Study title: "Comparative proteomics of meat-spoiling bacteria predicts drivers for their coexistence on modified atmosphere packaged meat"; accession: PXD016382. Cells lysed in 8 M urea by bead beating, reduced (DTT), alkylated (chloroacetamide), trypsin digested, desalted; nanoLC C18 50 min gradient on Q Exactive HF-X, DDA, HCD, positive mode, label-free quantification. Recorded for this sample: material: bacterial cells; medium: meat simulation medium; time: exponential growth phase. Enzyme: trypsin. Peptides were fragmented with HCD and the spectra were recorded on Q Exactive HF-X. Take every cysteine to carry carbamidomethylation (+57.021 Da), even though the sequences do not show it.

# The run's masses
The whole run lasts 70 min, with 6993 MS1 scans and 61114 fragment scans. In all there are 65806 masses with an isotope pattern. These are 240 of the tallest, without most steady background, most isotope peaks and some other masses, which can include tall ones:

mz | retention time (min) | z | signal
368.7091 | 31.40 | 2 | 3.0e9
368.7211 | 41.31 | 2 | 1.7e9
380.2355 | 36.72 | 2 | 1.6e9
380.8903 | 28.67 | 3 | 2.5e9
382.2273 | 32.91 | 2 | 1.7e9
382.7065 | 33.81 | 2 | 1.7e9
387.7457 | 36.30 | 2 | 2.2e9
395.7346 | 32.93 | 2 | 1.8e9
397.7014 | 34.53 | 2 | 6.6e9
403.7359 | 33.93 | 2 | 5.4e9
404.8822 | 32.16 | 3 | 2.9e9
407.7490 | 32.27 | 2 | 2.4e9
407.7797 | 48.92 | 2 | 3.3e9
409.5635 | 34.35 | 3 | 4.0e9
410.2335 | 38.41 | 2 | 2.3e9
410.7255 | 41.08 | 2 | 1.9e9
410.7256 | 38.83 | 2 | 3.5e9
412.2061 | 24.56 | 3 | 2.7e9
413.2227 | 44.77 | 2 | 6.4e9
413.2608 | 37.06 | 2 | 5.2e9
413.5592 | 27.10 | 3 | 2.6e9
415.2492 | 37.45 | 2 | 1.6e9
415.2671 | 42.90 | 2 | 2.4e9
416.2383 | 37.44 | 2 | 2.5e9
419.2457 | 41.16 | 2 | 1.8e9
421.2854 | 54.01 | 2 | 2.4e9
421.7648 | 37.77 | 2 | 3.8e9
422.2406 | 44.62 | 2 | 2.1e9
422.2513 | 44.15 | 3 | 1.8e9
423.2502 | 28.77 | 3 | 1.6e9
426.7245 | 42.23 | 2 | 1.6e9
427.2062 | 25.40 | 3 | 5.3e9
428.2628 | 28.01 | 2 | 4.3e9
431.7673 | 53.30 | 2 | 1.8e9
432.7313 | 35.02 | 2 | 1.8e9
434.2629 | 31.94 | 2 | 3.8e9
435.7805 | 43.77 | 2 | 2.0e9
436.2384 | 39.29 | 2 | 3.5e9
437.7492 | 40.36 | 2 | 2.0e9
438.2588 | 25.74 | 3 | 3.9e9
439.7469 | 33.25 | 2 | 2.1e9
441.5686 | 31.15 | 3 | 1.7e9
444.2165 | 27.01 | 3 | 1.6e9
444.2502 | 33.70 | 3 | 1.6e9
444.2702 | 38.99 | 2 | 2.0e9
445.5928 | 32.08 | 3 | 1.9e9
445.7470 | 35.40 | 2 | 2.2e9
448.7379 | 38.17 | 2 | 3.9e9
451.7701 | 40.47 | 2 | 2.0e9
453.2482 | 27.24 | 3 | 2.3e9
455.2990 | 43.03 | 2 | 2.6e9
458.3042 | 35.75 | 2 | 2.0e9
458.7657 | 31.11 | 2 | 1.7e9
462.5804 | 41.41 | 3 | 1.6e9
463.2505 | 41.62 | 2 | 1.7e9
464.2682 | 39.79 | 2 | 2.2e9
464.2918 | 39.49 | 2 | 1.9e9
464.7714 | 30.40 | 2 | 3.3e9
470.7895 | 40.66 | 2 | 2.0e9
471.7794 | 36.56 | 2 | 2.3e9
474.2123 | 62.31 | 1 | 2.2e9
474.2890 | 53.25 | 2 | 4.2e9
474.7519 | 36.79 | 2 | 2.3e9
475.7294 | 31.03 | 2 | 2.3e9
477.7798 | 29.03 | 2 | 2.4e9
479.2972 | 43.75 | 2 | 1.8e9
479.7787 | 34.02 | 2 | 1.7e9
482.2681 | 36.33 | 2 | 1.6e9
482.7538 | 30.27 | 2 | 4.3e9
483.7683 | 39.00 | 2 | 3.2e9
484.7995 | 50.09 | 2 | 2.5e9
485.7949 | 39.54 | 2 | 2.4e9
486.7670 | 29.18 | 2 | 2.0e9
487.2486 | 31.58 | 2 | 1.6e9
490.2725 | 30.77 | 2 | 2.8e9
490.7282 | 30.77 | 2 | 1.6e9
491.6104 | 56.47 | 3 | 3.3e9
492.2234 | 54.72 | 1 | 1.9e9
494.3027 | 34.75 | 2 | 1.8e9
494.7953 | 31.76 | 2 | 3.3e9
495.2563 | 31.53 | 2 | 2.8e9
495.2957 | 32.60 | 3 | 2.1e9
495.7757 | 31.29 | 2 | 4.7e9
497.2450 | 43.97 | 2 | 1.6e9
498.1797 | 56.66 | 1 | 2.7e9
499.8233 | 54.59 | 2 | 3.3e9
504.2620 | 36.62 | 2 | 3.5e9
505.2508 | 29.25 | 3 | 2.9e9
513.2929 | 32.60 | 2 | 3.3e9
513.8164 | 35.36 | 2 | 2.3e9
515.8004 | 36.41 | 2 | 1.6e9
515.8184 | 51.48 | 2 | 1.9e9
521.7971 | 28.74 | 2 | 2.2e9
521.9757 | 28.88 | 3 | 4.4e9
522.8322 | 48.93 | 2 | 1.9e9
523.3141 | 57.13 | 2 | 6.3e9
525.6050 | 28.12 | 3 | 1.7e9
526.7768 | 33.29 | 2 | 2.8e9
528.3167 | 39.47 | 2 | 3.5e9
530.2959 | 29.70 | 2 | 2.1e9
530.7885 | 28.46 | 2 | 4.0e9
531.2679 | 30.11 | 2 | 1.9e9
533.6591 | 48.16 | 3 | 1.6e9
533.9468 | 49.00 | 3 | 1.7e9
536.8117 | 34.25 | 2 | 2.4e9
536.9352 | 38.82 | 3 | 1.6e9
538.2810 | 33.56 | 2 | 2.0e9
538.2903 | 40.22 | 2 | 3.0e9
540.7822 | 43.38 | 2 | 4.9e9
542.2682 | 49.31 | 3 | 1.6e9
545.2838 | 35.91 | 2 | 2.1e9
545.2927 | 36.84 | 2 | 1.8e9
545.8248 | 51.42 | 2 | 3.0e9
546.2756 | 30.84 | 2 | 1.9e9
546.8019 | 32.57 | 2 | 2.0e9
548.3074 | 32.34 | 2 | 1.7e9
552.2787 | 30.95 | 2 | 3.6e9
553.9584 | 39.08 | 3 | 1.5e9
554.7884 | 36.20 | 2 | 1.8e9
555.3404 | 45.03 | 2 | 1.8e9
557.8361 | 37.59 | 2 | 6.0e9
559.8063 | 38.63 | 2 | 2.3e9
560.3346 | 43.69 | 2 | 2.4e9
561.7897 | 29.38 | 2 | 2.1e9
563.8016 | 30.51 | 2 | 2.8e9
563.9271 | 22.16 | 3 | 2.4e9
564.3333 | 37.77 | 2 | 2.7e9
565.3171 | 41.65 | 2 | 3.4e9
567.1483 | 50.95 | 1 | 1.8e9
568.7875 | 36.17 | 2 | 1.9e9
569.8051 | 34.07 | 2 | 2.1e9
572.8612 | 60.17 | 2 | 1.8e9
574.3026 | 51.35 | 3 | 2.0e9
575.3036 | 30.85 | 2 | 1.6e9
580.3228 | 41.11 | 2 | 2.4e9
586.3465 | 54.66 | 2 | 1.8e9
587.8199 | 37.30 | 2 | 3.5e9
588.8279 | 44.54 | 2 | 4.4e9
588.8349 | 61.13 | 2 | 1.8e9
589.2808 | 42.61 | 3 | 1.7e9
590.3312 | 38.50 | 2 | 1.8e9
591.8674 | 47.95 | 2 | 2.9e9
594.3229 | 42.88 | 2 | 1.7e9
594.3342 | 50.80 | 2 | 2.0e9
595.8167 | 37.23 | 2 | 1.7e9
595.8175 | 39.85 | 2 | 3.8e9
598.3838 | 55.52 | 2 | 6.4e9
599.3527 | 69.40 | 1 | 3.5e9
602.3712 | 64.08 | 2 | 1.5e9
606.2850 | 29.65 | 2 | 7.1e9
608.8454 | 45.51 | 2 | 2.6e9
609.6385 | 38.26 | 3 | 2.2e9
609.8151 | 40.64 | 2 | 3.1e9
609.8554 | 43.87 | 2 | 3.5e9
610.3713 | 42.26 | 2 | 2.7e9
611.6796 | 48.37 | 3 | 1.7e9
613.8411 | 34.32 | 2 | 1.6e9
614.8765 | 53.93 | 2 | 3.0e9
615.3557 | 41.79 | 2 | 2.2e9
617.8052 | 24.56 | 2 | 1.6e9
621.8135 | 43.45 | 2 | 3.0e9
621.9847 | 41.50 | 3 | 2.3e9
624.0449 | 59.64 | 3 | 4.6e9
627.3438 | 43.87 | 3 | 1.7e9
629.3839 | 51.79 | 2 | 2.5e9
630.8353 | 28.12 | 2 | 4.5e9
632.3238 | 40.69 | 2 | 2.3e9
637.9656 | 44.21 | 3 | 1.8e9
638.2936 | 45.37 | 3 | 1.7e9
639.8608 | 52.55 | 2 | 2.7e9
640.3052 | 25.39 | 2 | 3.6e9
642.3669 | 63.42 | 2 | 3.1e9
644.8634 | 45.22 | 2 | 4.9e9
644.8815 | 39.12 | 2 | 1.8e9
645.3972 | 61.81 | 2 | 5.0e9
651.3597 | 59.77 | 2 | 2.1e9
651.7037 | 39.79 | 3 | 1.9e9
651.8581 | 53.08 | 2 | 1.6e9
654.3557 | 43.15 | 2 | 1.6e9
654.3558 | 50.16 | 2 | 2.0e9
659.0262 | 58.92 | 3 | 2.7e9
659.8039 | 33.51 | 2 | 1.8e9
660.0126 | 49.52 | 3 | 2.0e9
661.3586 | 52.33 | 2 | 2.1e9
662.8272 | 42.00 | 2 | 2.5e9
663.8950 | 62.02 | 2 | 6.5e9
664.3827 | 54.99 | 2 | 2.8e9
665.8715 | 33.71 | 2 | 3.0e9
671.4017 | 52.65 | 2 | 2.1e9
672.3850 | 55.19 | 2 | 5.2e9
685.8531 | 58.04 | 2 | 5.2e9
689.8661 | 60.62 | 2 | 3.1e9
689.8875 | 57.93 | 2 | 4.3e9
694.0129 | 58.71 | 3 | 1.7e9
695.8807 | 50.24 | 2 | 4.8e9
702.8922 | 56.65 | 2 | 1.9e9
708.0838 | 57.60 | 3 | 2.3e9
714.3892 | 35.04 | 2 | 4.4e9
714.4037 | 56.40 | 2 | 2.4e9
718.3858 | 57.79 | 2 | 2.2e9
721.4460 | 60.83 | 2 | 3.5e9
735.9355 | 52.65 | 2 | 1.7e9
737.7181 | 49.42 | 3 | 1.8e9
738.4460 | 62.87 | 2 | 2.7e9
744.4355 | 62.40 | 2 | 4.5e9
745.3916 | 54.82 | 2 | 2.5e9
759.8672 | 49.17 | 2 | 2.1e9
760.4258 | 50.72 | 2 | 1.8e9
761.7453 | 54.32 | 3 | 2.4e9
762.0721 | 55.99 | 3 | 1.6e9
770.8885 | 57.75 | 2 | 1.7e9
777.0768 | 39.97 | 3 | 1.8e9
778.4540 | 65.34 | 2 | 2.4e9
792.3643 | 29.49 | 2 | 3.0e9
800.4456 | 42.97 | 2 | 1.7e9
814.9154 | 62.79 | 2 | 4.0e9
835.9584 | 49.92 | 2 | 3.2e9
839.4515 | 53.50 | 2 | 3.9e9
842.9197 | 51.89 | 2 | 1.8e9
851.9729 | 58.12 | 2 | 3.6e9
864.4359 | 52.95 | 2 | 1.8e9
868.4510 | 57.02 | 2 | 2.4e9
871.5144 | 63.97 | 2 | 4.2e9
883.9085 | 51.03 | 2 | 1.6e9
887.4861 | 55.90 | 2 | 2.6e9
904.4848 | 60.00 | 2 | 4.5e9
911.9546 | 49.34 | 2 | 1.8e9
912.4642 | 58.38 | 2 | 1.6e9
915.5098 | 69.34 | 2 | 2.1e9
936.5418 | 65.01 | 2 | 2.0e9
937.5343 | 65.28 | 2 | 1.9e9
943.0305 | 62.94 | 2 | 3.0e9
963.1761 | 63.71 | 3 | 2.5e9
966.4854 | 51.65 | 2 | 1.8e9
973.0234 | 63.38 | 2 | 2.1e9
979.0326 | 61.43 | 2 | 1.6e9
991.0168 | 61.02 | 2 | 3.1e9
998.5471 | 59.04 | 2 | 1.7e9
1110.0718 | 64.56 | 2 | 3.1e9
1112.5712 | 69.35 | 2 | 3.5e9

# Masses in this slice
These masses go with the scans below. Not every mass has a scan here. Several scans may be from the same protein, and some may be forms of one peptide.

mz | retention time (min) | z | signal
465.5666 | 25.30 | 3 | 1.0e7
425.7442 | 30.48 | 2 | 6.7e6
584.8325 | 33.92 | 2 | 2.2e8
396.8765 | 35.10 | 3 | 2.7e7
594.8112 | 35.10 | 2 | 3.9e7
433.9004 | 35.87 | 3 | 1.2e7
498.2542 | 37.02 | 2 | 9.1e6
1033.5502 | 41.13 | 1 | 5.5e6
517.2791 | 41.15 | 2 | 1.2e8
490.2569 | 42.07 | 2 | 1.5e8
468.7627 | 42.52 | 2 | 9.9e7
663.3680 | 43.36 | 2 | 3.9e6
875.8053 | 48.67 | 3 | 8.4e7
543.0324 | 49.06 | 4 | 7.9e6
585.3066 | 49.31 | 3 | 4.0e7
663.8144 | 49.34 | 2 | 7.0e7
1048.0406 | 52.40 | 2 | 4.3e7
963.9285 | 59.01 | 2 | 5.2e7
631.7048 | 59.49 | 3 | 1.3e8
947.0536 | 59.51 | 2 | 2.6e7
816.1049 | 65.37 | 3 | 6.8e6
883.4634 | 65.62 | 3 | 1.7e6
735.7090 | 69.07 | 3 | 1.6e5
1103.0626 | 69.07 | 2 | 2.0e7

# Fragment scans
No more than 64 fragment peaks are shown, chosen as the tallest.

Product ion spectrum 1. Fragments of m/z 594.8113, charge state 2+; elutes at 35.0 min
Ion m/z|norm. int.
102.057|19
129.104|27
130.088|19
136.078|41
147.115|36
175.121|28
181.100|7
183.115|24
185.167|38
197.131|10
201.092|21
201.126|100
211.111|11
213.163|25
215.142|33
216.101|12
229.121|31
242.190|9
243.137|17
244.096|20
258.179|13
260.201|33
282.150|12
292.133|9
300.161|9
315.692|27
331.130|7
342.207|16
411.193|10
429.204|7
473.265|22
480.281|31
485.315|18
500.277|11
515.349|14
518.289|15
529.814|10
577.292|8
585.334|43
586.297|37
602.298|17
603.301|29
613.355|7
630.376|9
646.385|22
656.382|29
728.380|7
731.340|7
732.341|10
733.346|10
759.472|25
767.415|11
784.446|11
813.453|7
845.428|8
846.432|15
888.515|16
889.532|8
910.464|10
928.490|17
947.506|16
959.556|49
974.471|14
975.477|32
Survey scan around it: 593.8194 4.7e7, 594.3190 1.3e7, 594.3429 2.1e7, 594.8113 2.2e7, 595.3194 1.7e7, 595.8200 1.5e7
Annotation: {"Imm-E": 102.057, "y1": 175.121, "a2": 216.101, "b2": 244.096, "y5++": 315.692, "b3": 331.130, "y8++": 473.265, "y4": 515.349, "p-NH3++": 586.297, "y5-NH3": 613.355, "y5": 630.376, "y6-NH3": 728.380, "y8-NH3": 928.490}
Best hit: NESLDDALRR, 0.99
From: Small ribosomal subunit protein bS21 (rpsU, A0A2R8A0P5)

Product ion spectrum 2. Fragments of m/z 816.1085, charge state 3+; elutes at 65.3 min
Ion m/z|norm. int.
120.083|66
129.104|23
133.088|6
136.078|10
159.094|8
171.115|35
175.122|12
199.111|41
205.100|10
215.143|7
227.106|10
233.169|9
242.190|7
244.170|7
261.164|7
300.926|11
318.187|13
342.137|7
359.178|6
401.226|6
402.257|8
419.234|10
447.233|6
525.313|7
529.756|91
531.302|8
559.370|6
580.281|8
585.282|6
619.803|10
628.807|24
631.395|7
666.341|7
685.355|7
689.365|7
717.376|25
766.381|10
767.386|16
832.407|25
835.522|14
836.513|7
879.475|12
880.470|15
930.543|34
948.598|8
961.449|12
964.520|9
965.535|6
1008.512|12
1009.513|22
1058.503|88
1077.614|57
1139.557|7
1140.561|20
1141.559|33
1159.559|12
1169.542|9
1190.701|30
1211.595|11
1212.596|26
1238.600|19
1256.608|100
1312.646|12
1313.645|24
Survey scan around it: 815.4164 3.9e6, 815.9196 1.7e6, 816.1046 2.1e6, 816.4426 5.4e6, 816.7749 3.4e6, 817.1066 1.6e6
Annotation: {"Imm-F": 120.083, "Imm-W": 159.094, "GI internal": 171.115, "y1": 175.122, "PT internal": 199.111, "PE internal": 227.106, "LF-CO internal": 233.169, "b2": 242.190, "LF internal": 261.164, "PED internal": 342.137, "y3": 402.257, "LFEG internal": 447.233, "y8++": 529.756, "y4": 531.302, "y9++": 580.281, "y10-H2O++": 619.803, "y10++": 628.807, "b5": 631.395, "y11++": 685.355, "y5": 717.376, "y6": 832.407, "b8": 930.543, "y7": 961.449, "y8": 1058.503, "b9": 1077.614, "y9": 1159.559, "b10": 1190.701, "y10-H2O": 1238.600, "y10": 1256.608}
Best hit: IKELFEGIFIPTPEDWENLR, 0.99
From: Ribonucleoside-diphosphate reductase (nrdE, A0AAW8RBX0)
Likely also present: FGITAMEITDEVFR [z=2] - b2 205.100, b3 318.187, b4 419.234, y6 766.381, y7 879.475, y8 1008.512, y9 1139.557

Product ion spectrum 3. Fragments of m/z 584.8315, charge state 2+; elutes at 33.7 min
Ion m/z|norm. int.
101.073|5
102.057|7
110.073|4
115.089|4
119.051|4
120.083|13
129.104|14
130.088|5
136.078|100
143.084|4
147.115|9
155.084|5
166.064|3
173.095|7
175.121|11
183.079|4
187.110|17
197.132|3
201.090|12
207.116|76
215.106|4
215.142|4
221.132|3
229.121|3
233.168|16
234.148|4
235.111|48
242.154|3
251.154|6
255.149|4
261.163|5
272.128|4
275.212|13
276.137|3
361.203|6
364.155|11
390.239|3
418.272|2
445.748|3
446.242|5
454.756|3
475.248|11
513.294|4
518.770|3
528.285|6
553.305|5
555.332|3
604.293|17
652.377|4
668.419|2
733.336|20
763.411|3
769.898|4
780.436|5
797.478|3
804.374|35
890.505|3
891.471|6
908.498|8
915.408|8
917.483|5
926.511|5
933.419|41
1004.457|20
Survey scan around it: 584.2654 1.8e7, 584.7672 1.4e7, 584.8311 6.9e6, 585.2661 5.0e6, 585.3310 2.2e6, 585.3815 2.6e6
Annotation: {"Imm-Q": 101.073, "Imm-F": 120.083, "y1-H2O": 129.104, "y1-NH3": 130.088, "Imm-Y": 136.078, "y1": 147.115, "a2": 233.168, "b2": 261.163, "y2": 275.212, "y3": 390.239, "y7-H2O++": 445.748, "y7-NH3++": 446.242, "y7++": 454.756, "y8++": 528.285, "y4": 553.305, "y5": 652.377, "y6-NH3": 763.411, "y6": 780.436, "y7-NH3": 891.471, "y7": 908.498}
Best hit: LFQQVYDKK, 0.99
From: Ribonucleoside-diphosphate reductase (nrdE, A0AAW8RBX0)
Likely also present: AAVEELHAISK [z=2] - b2 143.084, y2 234.148, b3 242.154, y4 418.272, y5 555.332, y6 668.419, y8 926.511

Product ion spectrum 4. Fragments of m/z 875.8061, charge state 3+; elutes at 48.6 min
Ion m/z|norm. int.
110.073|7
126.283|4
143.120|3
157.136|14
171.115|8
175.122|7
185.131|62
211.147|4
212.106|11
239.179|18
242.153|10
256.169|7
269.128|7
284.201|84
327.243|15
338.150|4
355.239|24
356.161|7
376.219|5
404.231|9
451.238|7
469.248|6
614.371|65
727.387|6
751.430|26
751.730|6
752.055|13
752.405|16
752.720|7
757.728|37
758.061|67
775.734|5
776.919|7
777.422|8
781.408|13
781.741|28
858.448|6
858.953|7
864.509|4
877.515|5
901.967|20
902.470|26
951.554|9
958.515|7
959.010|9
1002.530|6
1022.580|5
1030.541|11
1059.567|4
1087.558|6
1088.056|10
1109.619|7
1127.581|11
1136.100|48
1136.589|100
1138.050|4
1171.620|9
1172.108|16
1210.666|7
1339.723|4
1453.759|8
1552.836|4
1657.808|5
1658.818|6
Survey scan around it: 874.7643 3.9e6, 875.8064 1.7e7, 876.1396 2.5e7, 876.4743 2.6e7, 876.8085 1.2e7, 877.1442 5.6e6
Annotation: {"Imm-H": 110.073, "AV-CO internal": 143.120, "a2": 157.136, "AV internal": 171.115, "y1": 175.122, "b2": 185.131, "PI internal": 211.147, "PN internal": 212.106, "AVA internal": 242.153, "PNG internal": 269.128, "b3": 284.201, "a4": 327.243, "b4": 355.239, "PNGS internal": 356.161, "y6++": 376.219, "y3": 404.231, "PNGSI internal": 469.248, "y5": 614.371, "y13++": 727.387, "y6": 751.430, "y14++": 776.919, "y14++ isotope": 777.422, "y22+++": 781.408, "y22+++ isotope": 781.741, "y15++": 858.448, "y15++ isotope": 858.953, "y7": 864.509, "y16++": 901.967, "y16++ isotope": 902.470, "y8": 951.554, "y17++": 958.515, "y17++ isotope": 959.010, "y9": 1022.580, "y19++": 1030.541, "y20++": 1087.558, "y20++ isotope": 1088.056, "y10": 1109.619, "y21-NH3++": 1127.581, "y21++": 1136.100, "y22++": 1171.620, "y11": 1210.666, "y12": 1339.723, "y13": 1453.759, "y14": 1552.836}
Best hit: LAVAPNGSISYVNETSASLHPITQR, 0.99
From: Ribonucleoside-diphosphate reductase (nrdE, A0AAW8RBX0)

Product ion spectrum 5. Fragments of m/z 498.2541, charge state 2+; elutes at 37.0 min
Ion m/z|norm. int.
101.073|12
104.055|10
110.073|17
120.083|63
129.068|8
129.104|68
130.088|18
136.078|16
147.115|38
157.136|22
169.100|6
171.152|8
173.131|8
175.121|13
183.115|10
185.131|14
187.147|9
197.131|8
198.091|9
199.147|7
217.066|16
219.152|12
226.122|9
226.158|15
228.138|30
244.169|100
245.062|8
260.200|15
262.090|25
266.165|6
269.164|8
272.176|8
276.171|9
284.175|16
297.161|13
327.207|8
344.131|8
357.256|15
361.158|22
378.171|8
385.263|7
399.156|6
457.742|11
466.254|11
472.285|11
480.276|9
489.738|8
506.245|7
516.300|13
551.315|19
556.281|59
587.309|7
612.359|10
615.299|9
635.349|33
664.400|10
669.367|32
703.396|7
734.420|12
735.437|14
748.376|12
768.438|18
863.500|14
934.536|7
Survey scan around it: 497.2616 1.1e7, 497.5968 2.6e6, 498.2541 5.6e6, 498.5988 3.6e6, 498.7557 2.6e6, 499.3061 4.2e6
Annotation: {"Imm-M": 104.055, "y1-H2O": 129.104, "y1-NH3": 130.088, "Imm-Y": 136.078, "y1": 147.115, "b2-CH4SO": 198.091, "y2-H2O": 226.158, "y2": 244.169, "b2-NH3": 245.062, "b2": 262.090, "b3-CH4SO": 297.161, "b3-NH3": 344.131, "y3": 357.256, "b3": 361.158, "VYD internal": 378.171, "p-CH4SO++": 466.254, "y4": 472.285, "p-NH3++": 489.738, "y5": 635.349, "y6": 734.420}
Best hit: M[Oxidation]NVYDIPK, 0.99
From: Ribonucleoside-diphosphate reductase (nrdE, A0AAW8RBX0)

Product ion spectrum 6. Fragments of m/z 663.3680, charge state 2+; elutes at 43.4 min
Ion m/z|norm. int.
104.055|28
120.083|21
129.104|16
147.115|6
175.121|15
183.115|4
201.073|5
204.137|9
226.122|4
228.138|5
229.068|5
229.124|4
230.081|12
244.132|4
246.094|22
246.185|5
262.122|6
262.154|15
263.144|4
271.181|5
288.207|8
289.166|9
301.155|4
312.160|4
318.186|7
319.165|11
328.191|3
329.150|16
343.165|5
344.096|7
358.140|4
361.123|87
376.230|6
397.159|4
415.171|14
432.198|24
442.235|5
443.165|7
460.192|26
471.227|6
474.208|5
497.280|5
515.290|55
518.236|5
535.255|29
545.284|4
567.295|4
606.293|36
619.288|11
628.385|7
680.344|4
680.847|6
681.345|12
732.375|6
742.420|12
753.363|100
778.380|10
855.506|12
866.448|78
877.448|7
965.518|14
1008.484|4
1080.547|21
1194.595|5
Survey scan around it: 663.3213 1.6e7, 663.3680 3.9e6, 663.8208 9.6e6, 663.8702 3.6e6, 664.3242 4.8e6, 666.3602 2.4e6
Annotation: {"y1-H2O": 129.104, "y1": 147.115, "y2": 204.137, "b2": 228.138, "y3-H2O": 301.155, "y3": 319.165, "b3": 343.165, "b4": 471.227, "y5-H2O": 497.280, "y5": 515.290, "b6-H2O": 680.344, "y7": 742.420, "y8": 855.506}
Best hit: LNN[Deamidated]QLNIPVDGK, 0.50; LN[Deamidated]NQLNIPVDGK, 0.45
These differ only in where the modification sits.
From: Ribonucleoside-diphosphate reductase (nrdE, A0AAW8RBX0)

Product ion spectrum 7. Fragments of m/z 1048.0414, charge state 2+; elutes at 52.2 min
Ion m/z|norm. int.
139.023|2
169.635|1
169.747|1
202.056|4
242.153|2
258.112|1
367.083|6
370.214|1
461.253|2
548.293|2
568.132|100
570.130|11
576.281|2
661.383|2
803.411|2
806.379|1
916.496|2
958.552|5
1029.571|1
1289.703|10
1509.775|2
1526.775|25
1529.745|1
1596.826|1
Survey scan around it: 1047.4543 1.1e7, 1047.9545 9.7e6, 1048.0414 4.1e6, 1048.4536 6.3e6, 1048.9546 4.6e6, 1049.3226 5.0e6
Annotation: {"b2": 242.153, "b3": 370.214, "y4": 461.253, "y5": 576.281, "y7": 803.411, "b7": 806.379, "y8": 916.496, "y11": 1289.703, "y14": 1596.826}
Best hit: LQQESGYPYIINIDTANR, 0.90
From: Ribonucleoside-diphosphate reductase (nrdE, A0AAW8RBX0)

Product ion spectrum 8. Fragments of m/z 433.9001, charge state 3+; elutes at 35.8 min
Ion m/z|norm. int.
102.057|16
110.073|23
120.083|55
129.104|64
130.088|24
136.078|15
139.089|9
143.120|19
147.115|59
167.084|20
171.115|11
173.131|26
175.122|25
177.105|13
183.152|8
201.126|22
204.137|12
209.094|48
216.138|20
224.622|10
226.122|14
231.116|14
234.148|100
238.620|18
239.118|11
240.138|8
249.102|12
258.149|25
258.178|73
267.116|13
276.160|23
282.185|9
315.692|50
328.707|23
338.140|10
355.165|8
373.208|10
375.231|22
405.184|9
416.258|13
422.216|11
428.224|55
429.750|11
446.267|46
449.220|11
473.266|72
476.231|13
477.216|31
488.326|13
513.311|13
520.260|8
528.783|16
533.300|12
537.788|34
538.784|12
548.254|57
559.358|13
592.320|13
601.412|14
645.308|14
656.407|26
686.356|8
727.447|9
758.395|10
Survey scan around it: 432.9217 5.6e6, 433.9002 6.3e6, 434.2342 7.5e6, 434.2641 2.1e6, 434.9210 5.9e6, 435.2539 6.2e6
Compared with scan 1, the neutral mass is about 111.07 Da heavier. Recurring here: that scan's y1, y5++ and y8++. Shifted by that mass: that scan's b2 to 355.165 (b3 here).
Annotation: {"Imm-E": 102.057, "y1": 175.122, "b2-NH3": 209.094, "b2": 226.122, "y4++": 258.178, "y5++": 315.692, "b3-NH3": 338.140, "b3": 355.165, "y6++": 373.208, "p-NH3+++": 428.224, "y7++": 429.750, "y8++": 473.266, "b9-H2O++": 476.231, "y9-H2O++": 528.783, "y9++": 537.788}
Best hit: KN[Ammonia-loss]ESLDDALRR, 0.75
From: Small ribosomal subunit protein bS21 (rpsU, A0A2R8A0P5), if the peptide is right

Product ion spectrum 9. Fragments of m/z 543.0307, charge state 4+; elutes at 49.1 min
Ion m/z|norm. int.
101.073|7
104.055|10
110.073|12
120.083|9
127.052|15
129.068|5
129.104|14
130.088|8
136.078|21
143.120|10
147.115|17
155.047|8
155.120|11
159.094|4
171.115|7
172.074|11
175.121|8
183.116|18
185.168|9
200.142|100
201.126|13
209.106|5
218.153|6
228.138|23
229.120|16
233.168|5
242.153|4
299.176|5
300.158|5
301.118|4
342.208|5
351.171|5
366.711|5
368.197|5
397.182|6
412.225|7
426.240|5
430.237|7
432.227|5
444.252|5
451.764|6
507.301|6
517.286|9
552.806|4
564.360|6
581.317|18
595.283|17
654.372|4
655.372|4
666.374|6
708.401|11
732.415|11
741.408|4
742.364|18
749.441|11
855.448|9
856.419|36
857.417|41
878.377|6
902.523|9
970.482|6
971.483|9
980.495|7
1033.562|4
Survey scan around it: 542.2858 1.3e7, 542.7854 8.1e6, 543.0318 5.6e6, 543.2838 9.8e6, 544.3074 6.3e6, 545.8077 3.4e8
Annotation: {"Imm-M": 104.055, "Imm-H": 110.073, "y1-H2O": 129.104, "y1-NH3": 130.088, "Imm-Y": 136.078, "y1": 147.115, "b2-NH3": 155.047, "b2": 172.074, "y2-H2O": 200.142, "y2-NH3": 201.126, "y2": 218.153, "GLG internal": 228.138, "LGA internal": 242.153, "GLGA internal": 299.176, "y6++": 366.711, "y8++": 451.764, "y9++": 517.286, "y10++": 552.806, "y11++": 581.317, "y13++": 666.374, "y6": 732.415, "b9-NH3": 878.377, "y8": 902.523, "y9": 1033.562}
Best hit: GNDEAHTIGLGAMGLHTYLAK, 0.90
From: Ribonucleoside-diphosphate reductase (nrdE, A0AAW8RBX0)

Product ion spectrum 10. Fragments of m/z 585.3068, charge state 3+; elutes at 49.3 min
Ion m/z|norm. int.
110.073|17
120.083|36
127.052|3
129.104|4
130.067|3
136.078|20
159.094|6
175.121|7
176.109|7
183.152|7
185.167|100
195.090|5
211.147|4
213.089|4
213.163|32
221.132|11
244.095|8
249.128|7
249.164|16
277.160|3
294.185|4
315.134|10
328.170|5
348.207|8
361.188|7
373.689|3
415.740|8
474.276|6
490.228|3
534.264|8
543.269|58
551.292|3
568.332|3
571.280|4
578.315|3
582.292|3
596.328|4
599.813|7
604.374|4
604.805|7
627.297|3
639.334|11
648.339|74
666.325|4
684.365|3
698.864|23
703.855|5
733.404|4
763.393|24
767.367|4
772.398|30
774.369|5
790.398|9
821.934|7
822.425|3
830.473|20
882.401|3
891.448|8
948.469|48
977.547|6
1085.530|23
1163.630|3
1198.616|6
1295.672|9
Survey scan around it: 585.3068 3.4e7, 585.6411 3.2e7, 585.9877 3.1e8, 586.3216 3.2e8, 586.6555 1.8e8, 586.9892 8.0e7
Annotation: {"Imm-F": 120.083, "y1-H2O": 129.104, "Imm-Y": 136.078, "Imm-W": 159.094, "a2": 249.164, "b2": 277.160, "y7++": 415.740, "y5": 604.374, "y6": 733.404, "y7": 830.473, "y8": 977.547, "y9": 1163.630}
Best hit: YINEAWFPETDKIK, 0.90
From: Ribonucleoside-diphosphate reductase (nrdE, A0AAW8RBX0)
Likely also present: LVFTPLHGTGQMLGER [z=3] - y1 175.121, b2 213.163, y3 361.188, y4 474.276, y7 790.398, y8 891.448, y9 948.469, y10 1085.530, y11 1198.616, y12 1295.672

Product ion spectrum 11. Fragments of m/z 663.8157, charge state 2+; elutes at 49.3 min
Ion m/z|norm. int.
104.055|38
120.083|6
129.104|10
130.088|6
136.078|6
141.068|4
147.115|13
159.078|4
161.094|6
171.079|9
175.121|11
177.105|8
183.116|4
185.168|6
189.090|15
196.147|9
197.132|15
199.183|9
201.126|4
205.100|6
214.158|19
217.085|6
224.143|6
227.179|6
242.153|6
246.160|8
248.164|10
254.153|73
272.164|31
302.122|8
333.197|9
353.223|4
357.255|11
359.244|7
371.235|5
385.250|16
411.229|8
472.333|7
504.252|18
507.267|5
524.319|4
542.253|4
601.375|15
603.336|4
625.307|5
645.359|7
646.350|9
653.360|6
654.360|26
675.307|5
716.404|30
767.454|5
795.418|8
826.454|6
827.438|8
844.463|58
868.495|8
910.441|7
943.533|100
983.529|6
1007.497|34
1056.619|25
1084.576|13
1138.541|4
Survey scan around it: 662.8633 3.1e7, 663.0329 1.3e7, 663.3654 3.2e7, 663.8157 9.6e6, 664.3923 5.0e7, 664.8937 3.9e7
Annotation: {"Imm-M": 104.055, "y1-H2O": 129.104, "y1-NH3": 130.088, "Imm-Y": 136.078, "y1": 147.115, "a2": 161.094, "b2-H2O": 171.079, "b2": 189.090, "b3-H2O": 302.122, "y2": 333.197, "y8++": 504.252, "y4": 625.307, "PDGLYE internal": 675.307, "y6": 795.418, "y7": 910.441, "y8": 1007.497, "y9": 1138.541}
Best hit: STMPDGLYEWK, 0.99
From: Ribonucleoside-diphosphate reductase (nrdE, A0AAW8RBX0)
Likely also present: GTLIVQDEIIAR [z=2] - b2 159.078, y1 175.121, y2 246.160, b3 272.164, y3 359.244, b4 385.250, y4 472.333, y5 601.375, y6 716.404, y7 844.463, y8 943.533, y9 1056.619

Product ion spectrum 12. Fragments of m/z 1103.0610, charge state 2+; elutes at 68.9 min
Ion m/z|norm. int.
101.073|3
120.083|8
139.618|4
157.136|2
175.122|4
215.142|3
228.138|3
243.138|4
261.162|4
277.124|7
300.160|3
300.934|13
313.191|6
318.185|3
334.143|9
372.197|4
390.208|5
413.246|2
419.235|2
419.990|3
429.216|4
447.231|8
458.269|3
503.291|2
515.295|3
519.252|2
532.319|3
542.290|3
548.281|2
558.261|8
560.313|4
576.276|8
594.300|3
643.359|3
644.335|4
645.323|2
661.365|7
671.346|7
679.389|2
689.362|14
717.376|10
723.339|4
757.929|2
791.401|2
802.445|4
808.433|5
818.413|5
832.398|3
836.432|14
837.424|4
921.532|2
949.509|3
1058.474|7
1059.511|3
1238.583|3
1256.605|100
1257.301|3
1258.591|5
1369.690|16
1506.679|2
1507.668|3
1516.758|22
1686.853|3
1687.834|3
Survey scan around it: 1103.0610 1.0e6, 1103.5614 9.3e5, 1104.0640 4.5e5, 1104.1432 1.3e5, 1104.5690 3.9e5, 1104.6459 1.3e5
Relative to scan 2, the neutral mass is about 241.20 Da lighter. Recurring here: that scan's y1, y5, y6 and y10. Shifted by that mass: that scan's b5 to 390.208 (b3 here), b8 to 689.362 (b6 here), b9 to 836.432 (b7 here), b10 to 949.509 (b8 here).
Annotation: {"Imm-F": 120.083, "y1": 175.122, "a2": 215.142, "NL internal": 228.138, "b2": 243.138, "LF internal": 261.162, "FE internal": 277.124, "EGI internal": 300.160, "GIF internal": 318.185, "FEG internal": 334.143, "b3-H2O": 372.197, "b3": 390.208, "LFEG internal": 447.231, "b4": 519.252, "a5": 548.281, "b5-H2O": 558.261, "b5": 576.276, "a6": 661.365, "b6-H2O": 671.346, "b6": 689.362, "y5": 717.376, "a7": 808.433, "b7-H2O": 818.413, "y6": 832.398, "b7": 836.432, "b8": 949.509, "y10-H2O": 1238.583, "y10": 1256.605, "y11": 1369.690, "y12": 1516.758, "y14": 1686.853}
Best hit: ELFEGIFIPTPEDWENLR, 0.99
From: Ribonucleoside-diphosphate reductase (nrdE, A0AAW8RBX0)

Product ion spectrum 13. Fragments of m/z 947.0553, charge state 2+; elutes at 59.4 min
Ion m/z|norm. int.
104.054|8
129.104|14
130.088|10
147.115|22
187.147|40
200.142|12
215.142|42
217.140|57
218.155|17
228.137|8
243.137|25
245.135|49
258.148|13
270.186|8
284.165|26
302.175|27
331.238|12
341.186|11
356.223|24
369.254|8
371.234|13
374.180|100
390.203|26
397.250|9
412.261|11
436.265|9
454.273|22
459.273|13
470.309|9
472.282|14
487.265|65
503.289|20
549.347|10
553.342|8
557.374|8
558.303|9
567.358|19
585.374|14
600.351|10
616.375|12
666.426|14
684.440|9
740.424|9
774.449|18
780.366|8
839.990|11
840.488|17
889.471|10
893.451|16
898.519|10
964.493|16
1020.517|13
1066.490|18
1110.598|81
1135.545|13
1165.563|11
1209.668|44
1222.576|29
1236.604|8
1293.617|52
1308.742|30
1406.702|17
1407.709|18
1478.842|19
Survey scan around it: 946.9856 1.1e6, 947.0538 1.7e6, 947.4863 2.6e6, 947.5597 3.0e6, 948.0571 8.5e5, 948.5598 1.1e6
Annotation: {"y1-H2O": 129.104, "y1-NH3": 130.088, "y1": 147.115, "a2": 187.147, "y2-H2O": 200.142, "b2": 215.142, "y2": 218.155, "SLG internal": 258.148, "GLV internal": 270.186, "b3-H2O": 284.165, "b3": 302.175, "y3": 331.238, "PDK internal": 341.186, "GLVV internal": 369.254, "LSLG internal": 371.234, "b4-H2O": 397.250, "b5-H2O": 454.273, "b5": 472.282, "b11-H2O++": 553.342, "a6": 557.374, "b6-H2O": 567.358, "b6": 585.374, "b7-H2O": 666.426, "b7": 684.440, "PDKFYE internal": 780.366, "y15++": 839.990, "y15++ isotope": 840.488, "y7": 898.519, "y9": 1110.598, "y10": 1209.668, "y11": 1308.742, "y13": 1478.842}
Best hit: TLSLGLVVPDKFYELAK, 0.99
From: Ribonucleoside-diphosphate reductase (nrdE, A0AAW8RBX0)
Likely also present: MIELIASDMDGTLLNEK [z=2] - b2 245.135, b3 374.180, y3 390.203, b4 487.265, y4 503.289, b5 600.351, y5 616.375, y7 774.449, y8 889.471, y9 1020.517, y10 1135.545, y11 1222.576, y12 1293.617, y13 1406.702

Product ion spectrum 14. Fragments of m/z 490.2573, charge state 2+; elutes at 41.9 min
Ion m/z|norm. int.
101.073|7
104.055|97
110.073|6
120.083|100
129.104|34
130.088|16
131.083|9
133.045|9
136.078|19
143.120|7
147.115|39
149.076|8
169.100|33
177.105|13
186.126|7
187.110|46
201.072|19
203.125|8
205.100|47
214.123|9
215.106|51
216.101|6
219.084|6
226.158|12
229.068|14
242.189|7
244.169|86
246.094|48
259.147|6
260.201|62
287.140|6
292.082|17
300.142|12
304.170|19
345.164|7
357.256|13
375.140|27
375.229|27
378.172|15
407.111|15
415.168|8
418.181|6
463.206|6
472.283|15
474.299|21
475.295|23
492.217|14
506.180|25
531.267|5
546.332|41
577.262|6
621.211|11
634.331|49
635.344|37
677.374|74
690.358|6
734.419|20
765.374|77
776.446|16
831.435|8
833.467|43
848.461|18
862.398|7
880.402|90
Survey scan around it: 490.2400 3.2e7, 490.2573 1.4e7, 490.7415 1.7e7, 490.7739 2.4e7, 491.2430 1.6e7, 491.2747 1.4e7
Against scan 5, the neutral mass is about 15.99 Da lighter. Shared peaks include scan 5's y1, y2, y3, y4, y5 and y6. Shifted by that mass: that scan's b2 to 246.094, b3 to 345.164.
Annotation: {"Imm-M": 104.055, "y1-H2O": 129.104, "y1-NH3": 130.088, "Imm-Y": 136.078, "y1": 147.115, "y2-H2O": 226.158, "b2-NH3": 229.068, "y2": 244.169, "b2": 246.094, "b3": 345.164, "y3": 357.256, "VYD internal": 378.172, "y4": 472.283, "NVYD internal": 492.217, "y5": 635.344, "y6": 734.419, "y7-NH3": 831.435, "y7": 848.461}
Best hit: MNVYDIPK, 0.99
From: Ribonucleoside-diphosphate reductase (nrdE, A0AAW8RBX0)
Likely also present: VDMCVDLK [z=2] - b2 215.106, y2 260.201, y3 375.229, y4 474.299, b4 506.180, y5 634.331, y6 765.374, y7 880.402

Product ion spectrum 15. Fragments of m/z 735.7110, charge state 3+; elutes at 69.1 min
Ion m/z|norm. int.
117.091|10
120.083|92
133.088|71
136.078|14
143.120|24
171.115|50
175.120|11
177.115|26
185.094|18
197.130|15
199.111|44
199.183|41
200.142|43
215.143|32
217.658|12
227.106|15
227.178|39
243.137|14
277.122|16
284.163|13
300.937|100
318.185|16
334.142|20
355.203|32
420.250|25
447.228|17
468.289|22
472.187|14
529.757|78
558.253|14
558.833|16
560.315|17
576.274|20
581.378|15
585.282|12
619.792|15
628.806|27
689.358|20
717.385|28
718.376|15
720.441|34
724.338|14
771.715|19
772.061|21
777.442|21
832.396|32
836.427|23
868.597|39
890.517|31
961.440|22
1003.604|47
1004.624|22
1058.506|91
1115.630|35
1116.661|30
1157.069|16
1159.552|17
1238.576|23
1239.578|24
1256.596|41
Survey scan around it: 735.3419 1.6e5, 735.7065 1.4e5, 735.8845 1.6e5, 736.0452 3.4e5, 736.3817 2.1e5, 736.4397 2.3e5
The same neutral mass as scan 12, in a different charge state and at about the same time. Recurring here: scan 12's b2, b5, b6, b7, y1, y5, y6 and y10.
Annotation: {"Imm-F": 120.083, "y1": 175.120, "a2": 215.143, "b2": 243.137, "GIF internal": 318.185, "FEG internal": 334.142, "LFEG internal": 447.228, "y8++": 529.757, "b5-H2O": 558.253, "b5": 576.274, "y10-H2O++": 619.792, "y10++": 628.806, "b6": 689.358, "y5": 717.385, "y6": 832.396, "b7": 836.427, "y7": 961.440, "y8": 1058.506, "y9": 1159.552, "y10-H2O": 1238.576, "y10-NH3": 1239.578, "y10": 1256.596}
Best hit: ELFEGIFIPTPEDWENLR, 0.99
From: Ribonucleoside-diphosphate reductase (nrdE, A0AAW8RBX0)
Likely also present: SPVAIIILDGFGLR [z=2] - b2 185.094, b3 284.163, b4 355.203, b5 468.289, y8 890.517, y9 1003.604

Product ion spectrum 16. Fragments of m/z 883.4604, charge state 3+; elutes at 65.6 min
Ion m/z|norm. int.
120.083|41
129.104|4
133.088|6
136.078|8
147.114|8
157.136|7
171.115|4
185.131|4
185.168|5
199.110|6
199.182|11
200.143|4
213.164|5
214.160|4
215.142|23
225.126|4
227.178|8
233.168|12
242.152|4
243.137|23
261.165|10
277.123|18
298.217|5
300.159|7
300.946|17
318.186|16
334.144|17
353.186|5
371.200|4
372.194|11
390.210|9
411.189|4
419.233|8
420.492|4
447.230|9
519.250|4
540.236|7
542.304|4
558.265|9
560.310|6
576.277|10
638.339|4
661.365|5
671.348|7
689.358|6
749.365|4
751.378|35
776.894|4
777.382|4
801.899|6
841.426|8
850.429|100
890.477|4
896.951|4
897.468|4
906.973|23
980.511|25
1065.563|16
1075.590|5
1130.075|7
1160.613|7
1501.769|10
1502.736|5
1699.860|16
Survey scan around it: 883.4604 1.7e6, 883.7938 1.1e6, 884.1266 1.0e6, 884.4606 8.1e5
Compared with scan 15, this peptide measures about 443.25 Da heavier. Recurring here: scan 15's b2, b5 and b6. Moved by the same mass, divided by the ion's charge: that scan's y5 to 1160.613 (y9 here), y8 to 1501.769 (y12 here), y8++ to 751.378 (y12++ here), y10 to 1699.860 (y14 here), y10++ to 850.429 (y14++ here).
Annotation: {"Imm-F": 120.083, "y1-H2O": 129.104, "y1": 147.114, "GI internal": 171.115, "PT internal": 199.110, "a2": 215.142, "b2-H2O": 225.126, "LF-CO internal": 233.168, "b2": 243.137, "LF internal": 261.165, "FE internal": 277.123, "EGI internal": 300.159, "GIF internal": 318.186, "FEG internal": 334.144, "b3-H2O": 372.194, "b3": 390.210, "LFEG internal": 447.230, "b4": 519.250, "PTPED internal": 540.236, "b5-H2O": 558.265, "b5": 576.277, "y10++": 638.339, "a6": 661.365, "b6-H2O": 671.348, "b6": 689.358, "y12++": 751.378, "y13++": 801.899, "y14-H2O++": 841.426, "y14++": 850.429, "y15++": 906.973, "y16++": 980.511, "y18++": 1065.563, "y19++": 1130.075, "y9": 1160.613, "y12": 1501.769, "y14": 1699.860}
Best hit: ELFEGIFIPTPEDWENLRESVK, 0.99
From: Ribonucleoside-diphosphate reductase (nrdE, A0AAW8RBX0)

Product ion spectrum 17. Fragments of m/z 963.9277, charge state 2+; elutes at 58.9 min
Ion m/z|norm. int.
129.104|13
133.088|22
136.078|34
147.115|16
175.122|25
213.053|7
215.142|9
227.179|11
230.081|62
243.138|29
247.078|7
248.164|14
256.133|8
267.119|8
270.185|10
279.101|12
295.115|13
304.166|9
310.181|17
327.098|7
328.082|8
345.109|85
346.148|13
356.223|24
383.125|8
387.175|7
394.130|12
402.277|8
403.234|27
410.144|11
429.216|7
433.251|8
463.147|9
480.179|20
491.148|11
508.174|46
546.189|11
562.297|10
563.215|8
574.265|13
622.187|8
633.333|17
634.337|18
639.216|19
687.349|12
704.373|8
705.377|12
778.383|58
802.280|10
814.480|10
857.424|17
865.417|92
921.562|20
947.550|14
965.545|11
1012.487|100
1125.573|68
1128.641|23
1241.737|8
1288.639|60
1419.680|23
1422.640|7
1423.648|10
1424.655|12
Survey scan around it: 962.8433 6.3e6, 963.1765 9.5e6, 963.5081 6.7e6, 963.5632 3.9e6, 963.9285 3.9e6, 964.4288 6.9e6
Annotation: {"Imm-Y": 136.078, "y1": 175.122, "b2-NH3": 213.053, "b2": 230.081, "YM-CO internal": 267.119, "DY internal": 279.101, "YM internal": 295.115, "y2": 304.166, "b3-H2O": 327.098, "b3-NH3": 328.082, "b3": 345.109, "DDY internal": 394.130, "y3": 403.234, "DYM internal": 410.144, "a4": 480.179, "b4-NH3": 491.148, "b4": 508.174, "b5-NH3": 622.187, "b5": 639.216, "y6": 778.383, "b6": 802.280, "y7": 865.417, "y8": 1012.487, "y9": 1125.573, "y10": 1288.639, "y11": 1419.680}
Best hit: NDDYMYLFSPYDVER, 0.99
From: Ribonucleoside-diphosphate reductase (nrdE, A0AAW8RBX0)

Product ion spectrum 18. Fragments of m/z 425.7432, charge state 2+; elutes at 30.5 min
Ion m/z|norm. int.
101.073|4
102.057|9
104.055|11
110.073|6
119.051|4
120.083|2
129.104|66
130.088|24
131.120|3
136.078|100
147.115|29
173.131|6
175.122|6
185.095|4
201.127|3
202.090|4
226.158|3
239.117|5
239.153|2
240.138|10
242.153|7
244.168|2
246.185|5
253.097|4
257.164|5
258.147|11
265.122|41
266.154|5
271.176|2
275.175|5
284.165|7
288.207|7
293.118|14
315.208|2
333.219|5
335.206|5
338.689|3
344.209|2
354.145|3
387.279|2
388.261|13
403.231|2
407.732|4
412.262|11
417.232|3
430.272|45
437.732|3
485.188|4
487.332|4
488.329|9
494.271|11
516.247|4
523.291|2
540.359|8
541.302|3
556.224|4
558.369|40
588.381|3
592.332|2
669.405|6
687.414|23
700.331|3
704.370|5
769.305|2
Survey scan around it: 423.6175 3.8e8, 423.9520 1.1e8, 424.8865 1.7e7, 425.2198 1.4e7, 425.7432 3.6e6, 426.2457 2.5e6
Annotation: {"Imm-E": 102.057, "y1-H2O": 129.104, "y1-NH3": 130.088, "Imm-Y": 136.078, "y1": 147.115, "PS internal": 185.095, "KP internal": 226.158, "EK-H2O internal": 240.138, "y2": 246.185, "EK internal": 258.147, "a2": 265.122, "PSV-H2O internal": 266.154, "y5-NH3++": 271.176, "PSV internal": 284.165, "b2": 293.118, "y3-H2O": 315.208, "y3": 333.219, "y6-H2O++": 335.206, "y6++": 344.209, "y4-H2O": 412.262, "p-NH3++": 417.232, "y4": 430.272, "y5-H2O": 540.359, "y5": 558.369, "y6-H2O": 669.405, "y6": 687.414, "b6": 704.370}
Best hit: YEKPSVK, 0.99
From: Small ribosomal subunit protein bS21 (rpsU, A0A2R8A0P5)

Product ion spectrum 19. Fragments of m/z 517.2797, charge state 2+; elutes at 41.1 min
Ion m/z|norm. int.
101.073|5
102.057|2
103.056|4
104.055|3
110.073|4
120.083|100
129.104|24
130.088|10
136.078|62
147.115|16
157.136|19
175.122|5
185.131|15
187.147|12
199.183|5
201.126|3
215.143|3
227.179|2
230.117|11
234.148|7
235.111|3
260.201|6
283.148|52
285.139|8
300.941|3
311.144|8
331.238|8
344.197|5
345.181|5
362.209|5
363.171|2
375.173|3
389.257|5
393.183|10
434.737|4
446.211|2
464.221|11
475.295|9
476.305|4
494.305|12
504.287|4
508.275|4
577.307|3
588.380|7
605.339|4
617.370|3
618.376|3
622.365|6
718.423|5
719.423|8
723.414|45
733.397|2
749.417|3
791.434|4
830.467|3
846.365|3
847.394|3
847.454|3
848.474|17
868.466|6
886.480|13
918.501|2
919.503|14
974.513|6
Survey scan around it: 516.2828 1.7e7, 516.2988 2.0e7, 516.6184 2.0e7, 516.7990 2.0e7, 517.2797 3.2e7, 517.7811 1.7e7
Annotation: {"Imm-Q": 101.073, "Imm-F": 120.083, "y1-H2O": 129.104, "y1-NH3": 130.088, "Imm-Y": 136.078, "y1": 147.115, "TQ internal": 230.117, "YA internal": 235.111, "y2": 260.201, "a2": 283.148, "b2": 311.144, "y3": 331.238, "y6++": 362.209, "QYA internal": 363.171, "YTQ-H2O internal": 375.173, "YTQ internal": 393.183, "y7-H2O++": 434.737, "TQYA internal": 464.221, "y4": 494.305, "p-H2O++": 508.275, "y5-NH3": 605.339, "y5": 622.365, "y6": 723.414, "y7-H2O": 868.466, "y7": 886.480}
Best hit: FYTQYALK, 0.99
From: Ribonucleoside-diphosphate reductase (nrdE, A0AAW8RBX0)
Likely also present: IAETLDITR [z=2] - y1 175.122, b2 185.131, y3 389.257, y4 504.287, y5 617.370, y6 718.423, y8 918.501

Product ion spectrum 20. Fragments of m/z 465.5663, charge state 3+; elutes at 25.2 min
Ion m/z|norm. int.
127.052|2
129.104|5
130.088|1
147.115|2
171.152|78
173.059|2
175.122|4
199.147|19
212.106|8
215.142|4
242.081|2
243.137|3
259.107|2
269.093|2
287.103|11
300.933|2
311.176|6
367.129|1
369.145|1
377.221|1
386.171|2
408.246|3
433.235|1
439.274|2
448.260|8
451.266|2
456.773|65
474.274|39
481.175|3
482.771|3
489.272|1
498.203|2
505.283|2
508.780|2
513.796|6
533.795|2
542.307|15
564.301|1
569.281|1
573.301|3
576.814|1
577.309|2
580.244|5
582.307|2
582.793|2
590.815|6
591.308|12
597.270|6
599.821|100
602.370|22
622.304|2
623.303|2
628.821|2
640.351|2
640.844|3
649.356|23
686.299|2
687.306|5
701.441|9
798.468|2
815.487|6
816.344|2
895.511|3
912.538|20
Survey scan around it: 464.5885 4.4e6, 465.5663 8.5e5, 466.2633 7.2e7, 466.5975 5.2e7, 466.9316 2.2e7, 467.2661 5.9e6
Annotation: nothing assigned
Best hit: unknown

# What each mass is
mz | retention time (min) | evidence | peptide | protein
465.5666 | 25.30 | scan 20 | unknown | -
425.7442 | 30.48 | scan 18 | YEKPSVK | rpsU
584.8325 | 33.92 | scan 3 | LFQQVYDKK | nrdE
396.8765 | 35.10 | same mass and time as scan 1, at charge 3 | NESLDDALRR | rpsU
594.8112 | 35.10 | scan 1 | NESLDDALRR | rpsU
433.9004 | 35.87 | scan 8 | KN[Ammonia-loss]ESLDDALRR (uncertain) | rpsU, if the peptide is right
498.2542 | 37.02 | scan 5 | M[Oxidation]NVYDIPK | nrdE
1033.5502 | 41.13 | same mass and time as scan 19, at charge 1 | FYTQYALK | nrdE
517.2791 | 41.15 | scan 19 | FYTQYALK | nrdE
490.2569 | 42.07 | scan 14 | MNVYDIPK | nrdE
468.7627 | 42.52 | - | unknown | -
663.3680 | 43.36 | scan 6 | LNN[Deamidated]QLNIPVDGK (site uncertain) | nrdE
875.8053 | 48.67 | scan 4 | LAVAPNGSISYVNETSASLHPITQR | nrdE
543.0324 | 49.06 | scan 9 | GNDEAHTIGLGAMGLHTYLAK | nrdE
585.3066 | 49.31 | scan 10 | YINEAWFPETDKIK | nrdE
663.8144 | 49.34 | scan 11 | STMPDGLYEWK | nrdE
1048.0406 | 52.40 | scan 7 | LQQESGYPYIINIDTANR | nrdE
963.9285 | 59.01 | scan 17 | NDDYMYLFSPYDVER | nrdE
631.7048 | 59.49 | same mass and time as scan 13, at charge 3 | TLSLGLVVPDKFYELAK | nrdE
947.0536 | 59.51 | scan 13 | TLSLGLVVPDKFYELAK | nrdE
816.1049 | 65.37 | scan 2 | IKELFEGIFIPTPEDWENLR | nrdE
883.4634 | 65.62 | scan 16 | ELFEGIFIPTPEDWENLRESVK | nrdE
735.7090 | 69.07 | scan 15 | ELFEGIFIPTPEDWENLR | nrdE
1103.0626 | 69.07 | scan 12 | ELFEGIFIPTPEDWENLR | nrdE

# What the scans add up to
- Scans 1 and 18: 2 peptides of Small ribosomal subunit protein bS21 (rpsU, A0A2R8A0P5). These scans cover residues 9-18 and 38-44 of its 57 residues. Scan 8 may belong here too.
- Scans 2, 3, 4, 5, 6, 7, 9, 10, 11, 12, 13, 14, 15, 16, 17 and 19: 14 peptides of Ribonucleoside-diphosphate reductase (nrdE, A0AAW8RBX0). These scans cover residues 1-8, 18-29, 86-94, 106-113, 283-314, 355-372, 458-478, 535-570, 580-604 and 665-675 of its 723 residues.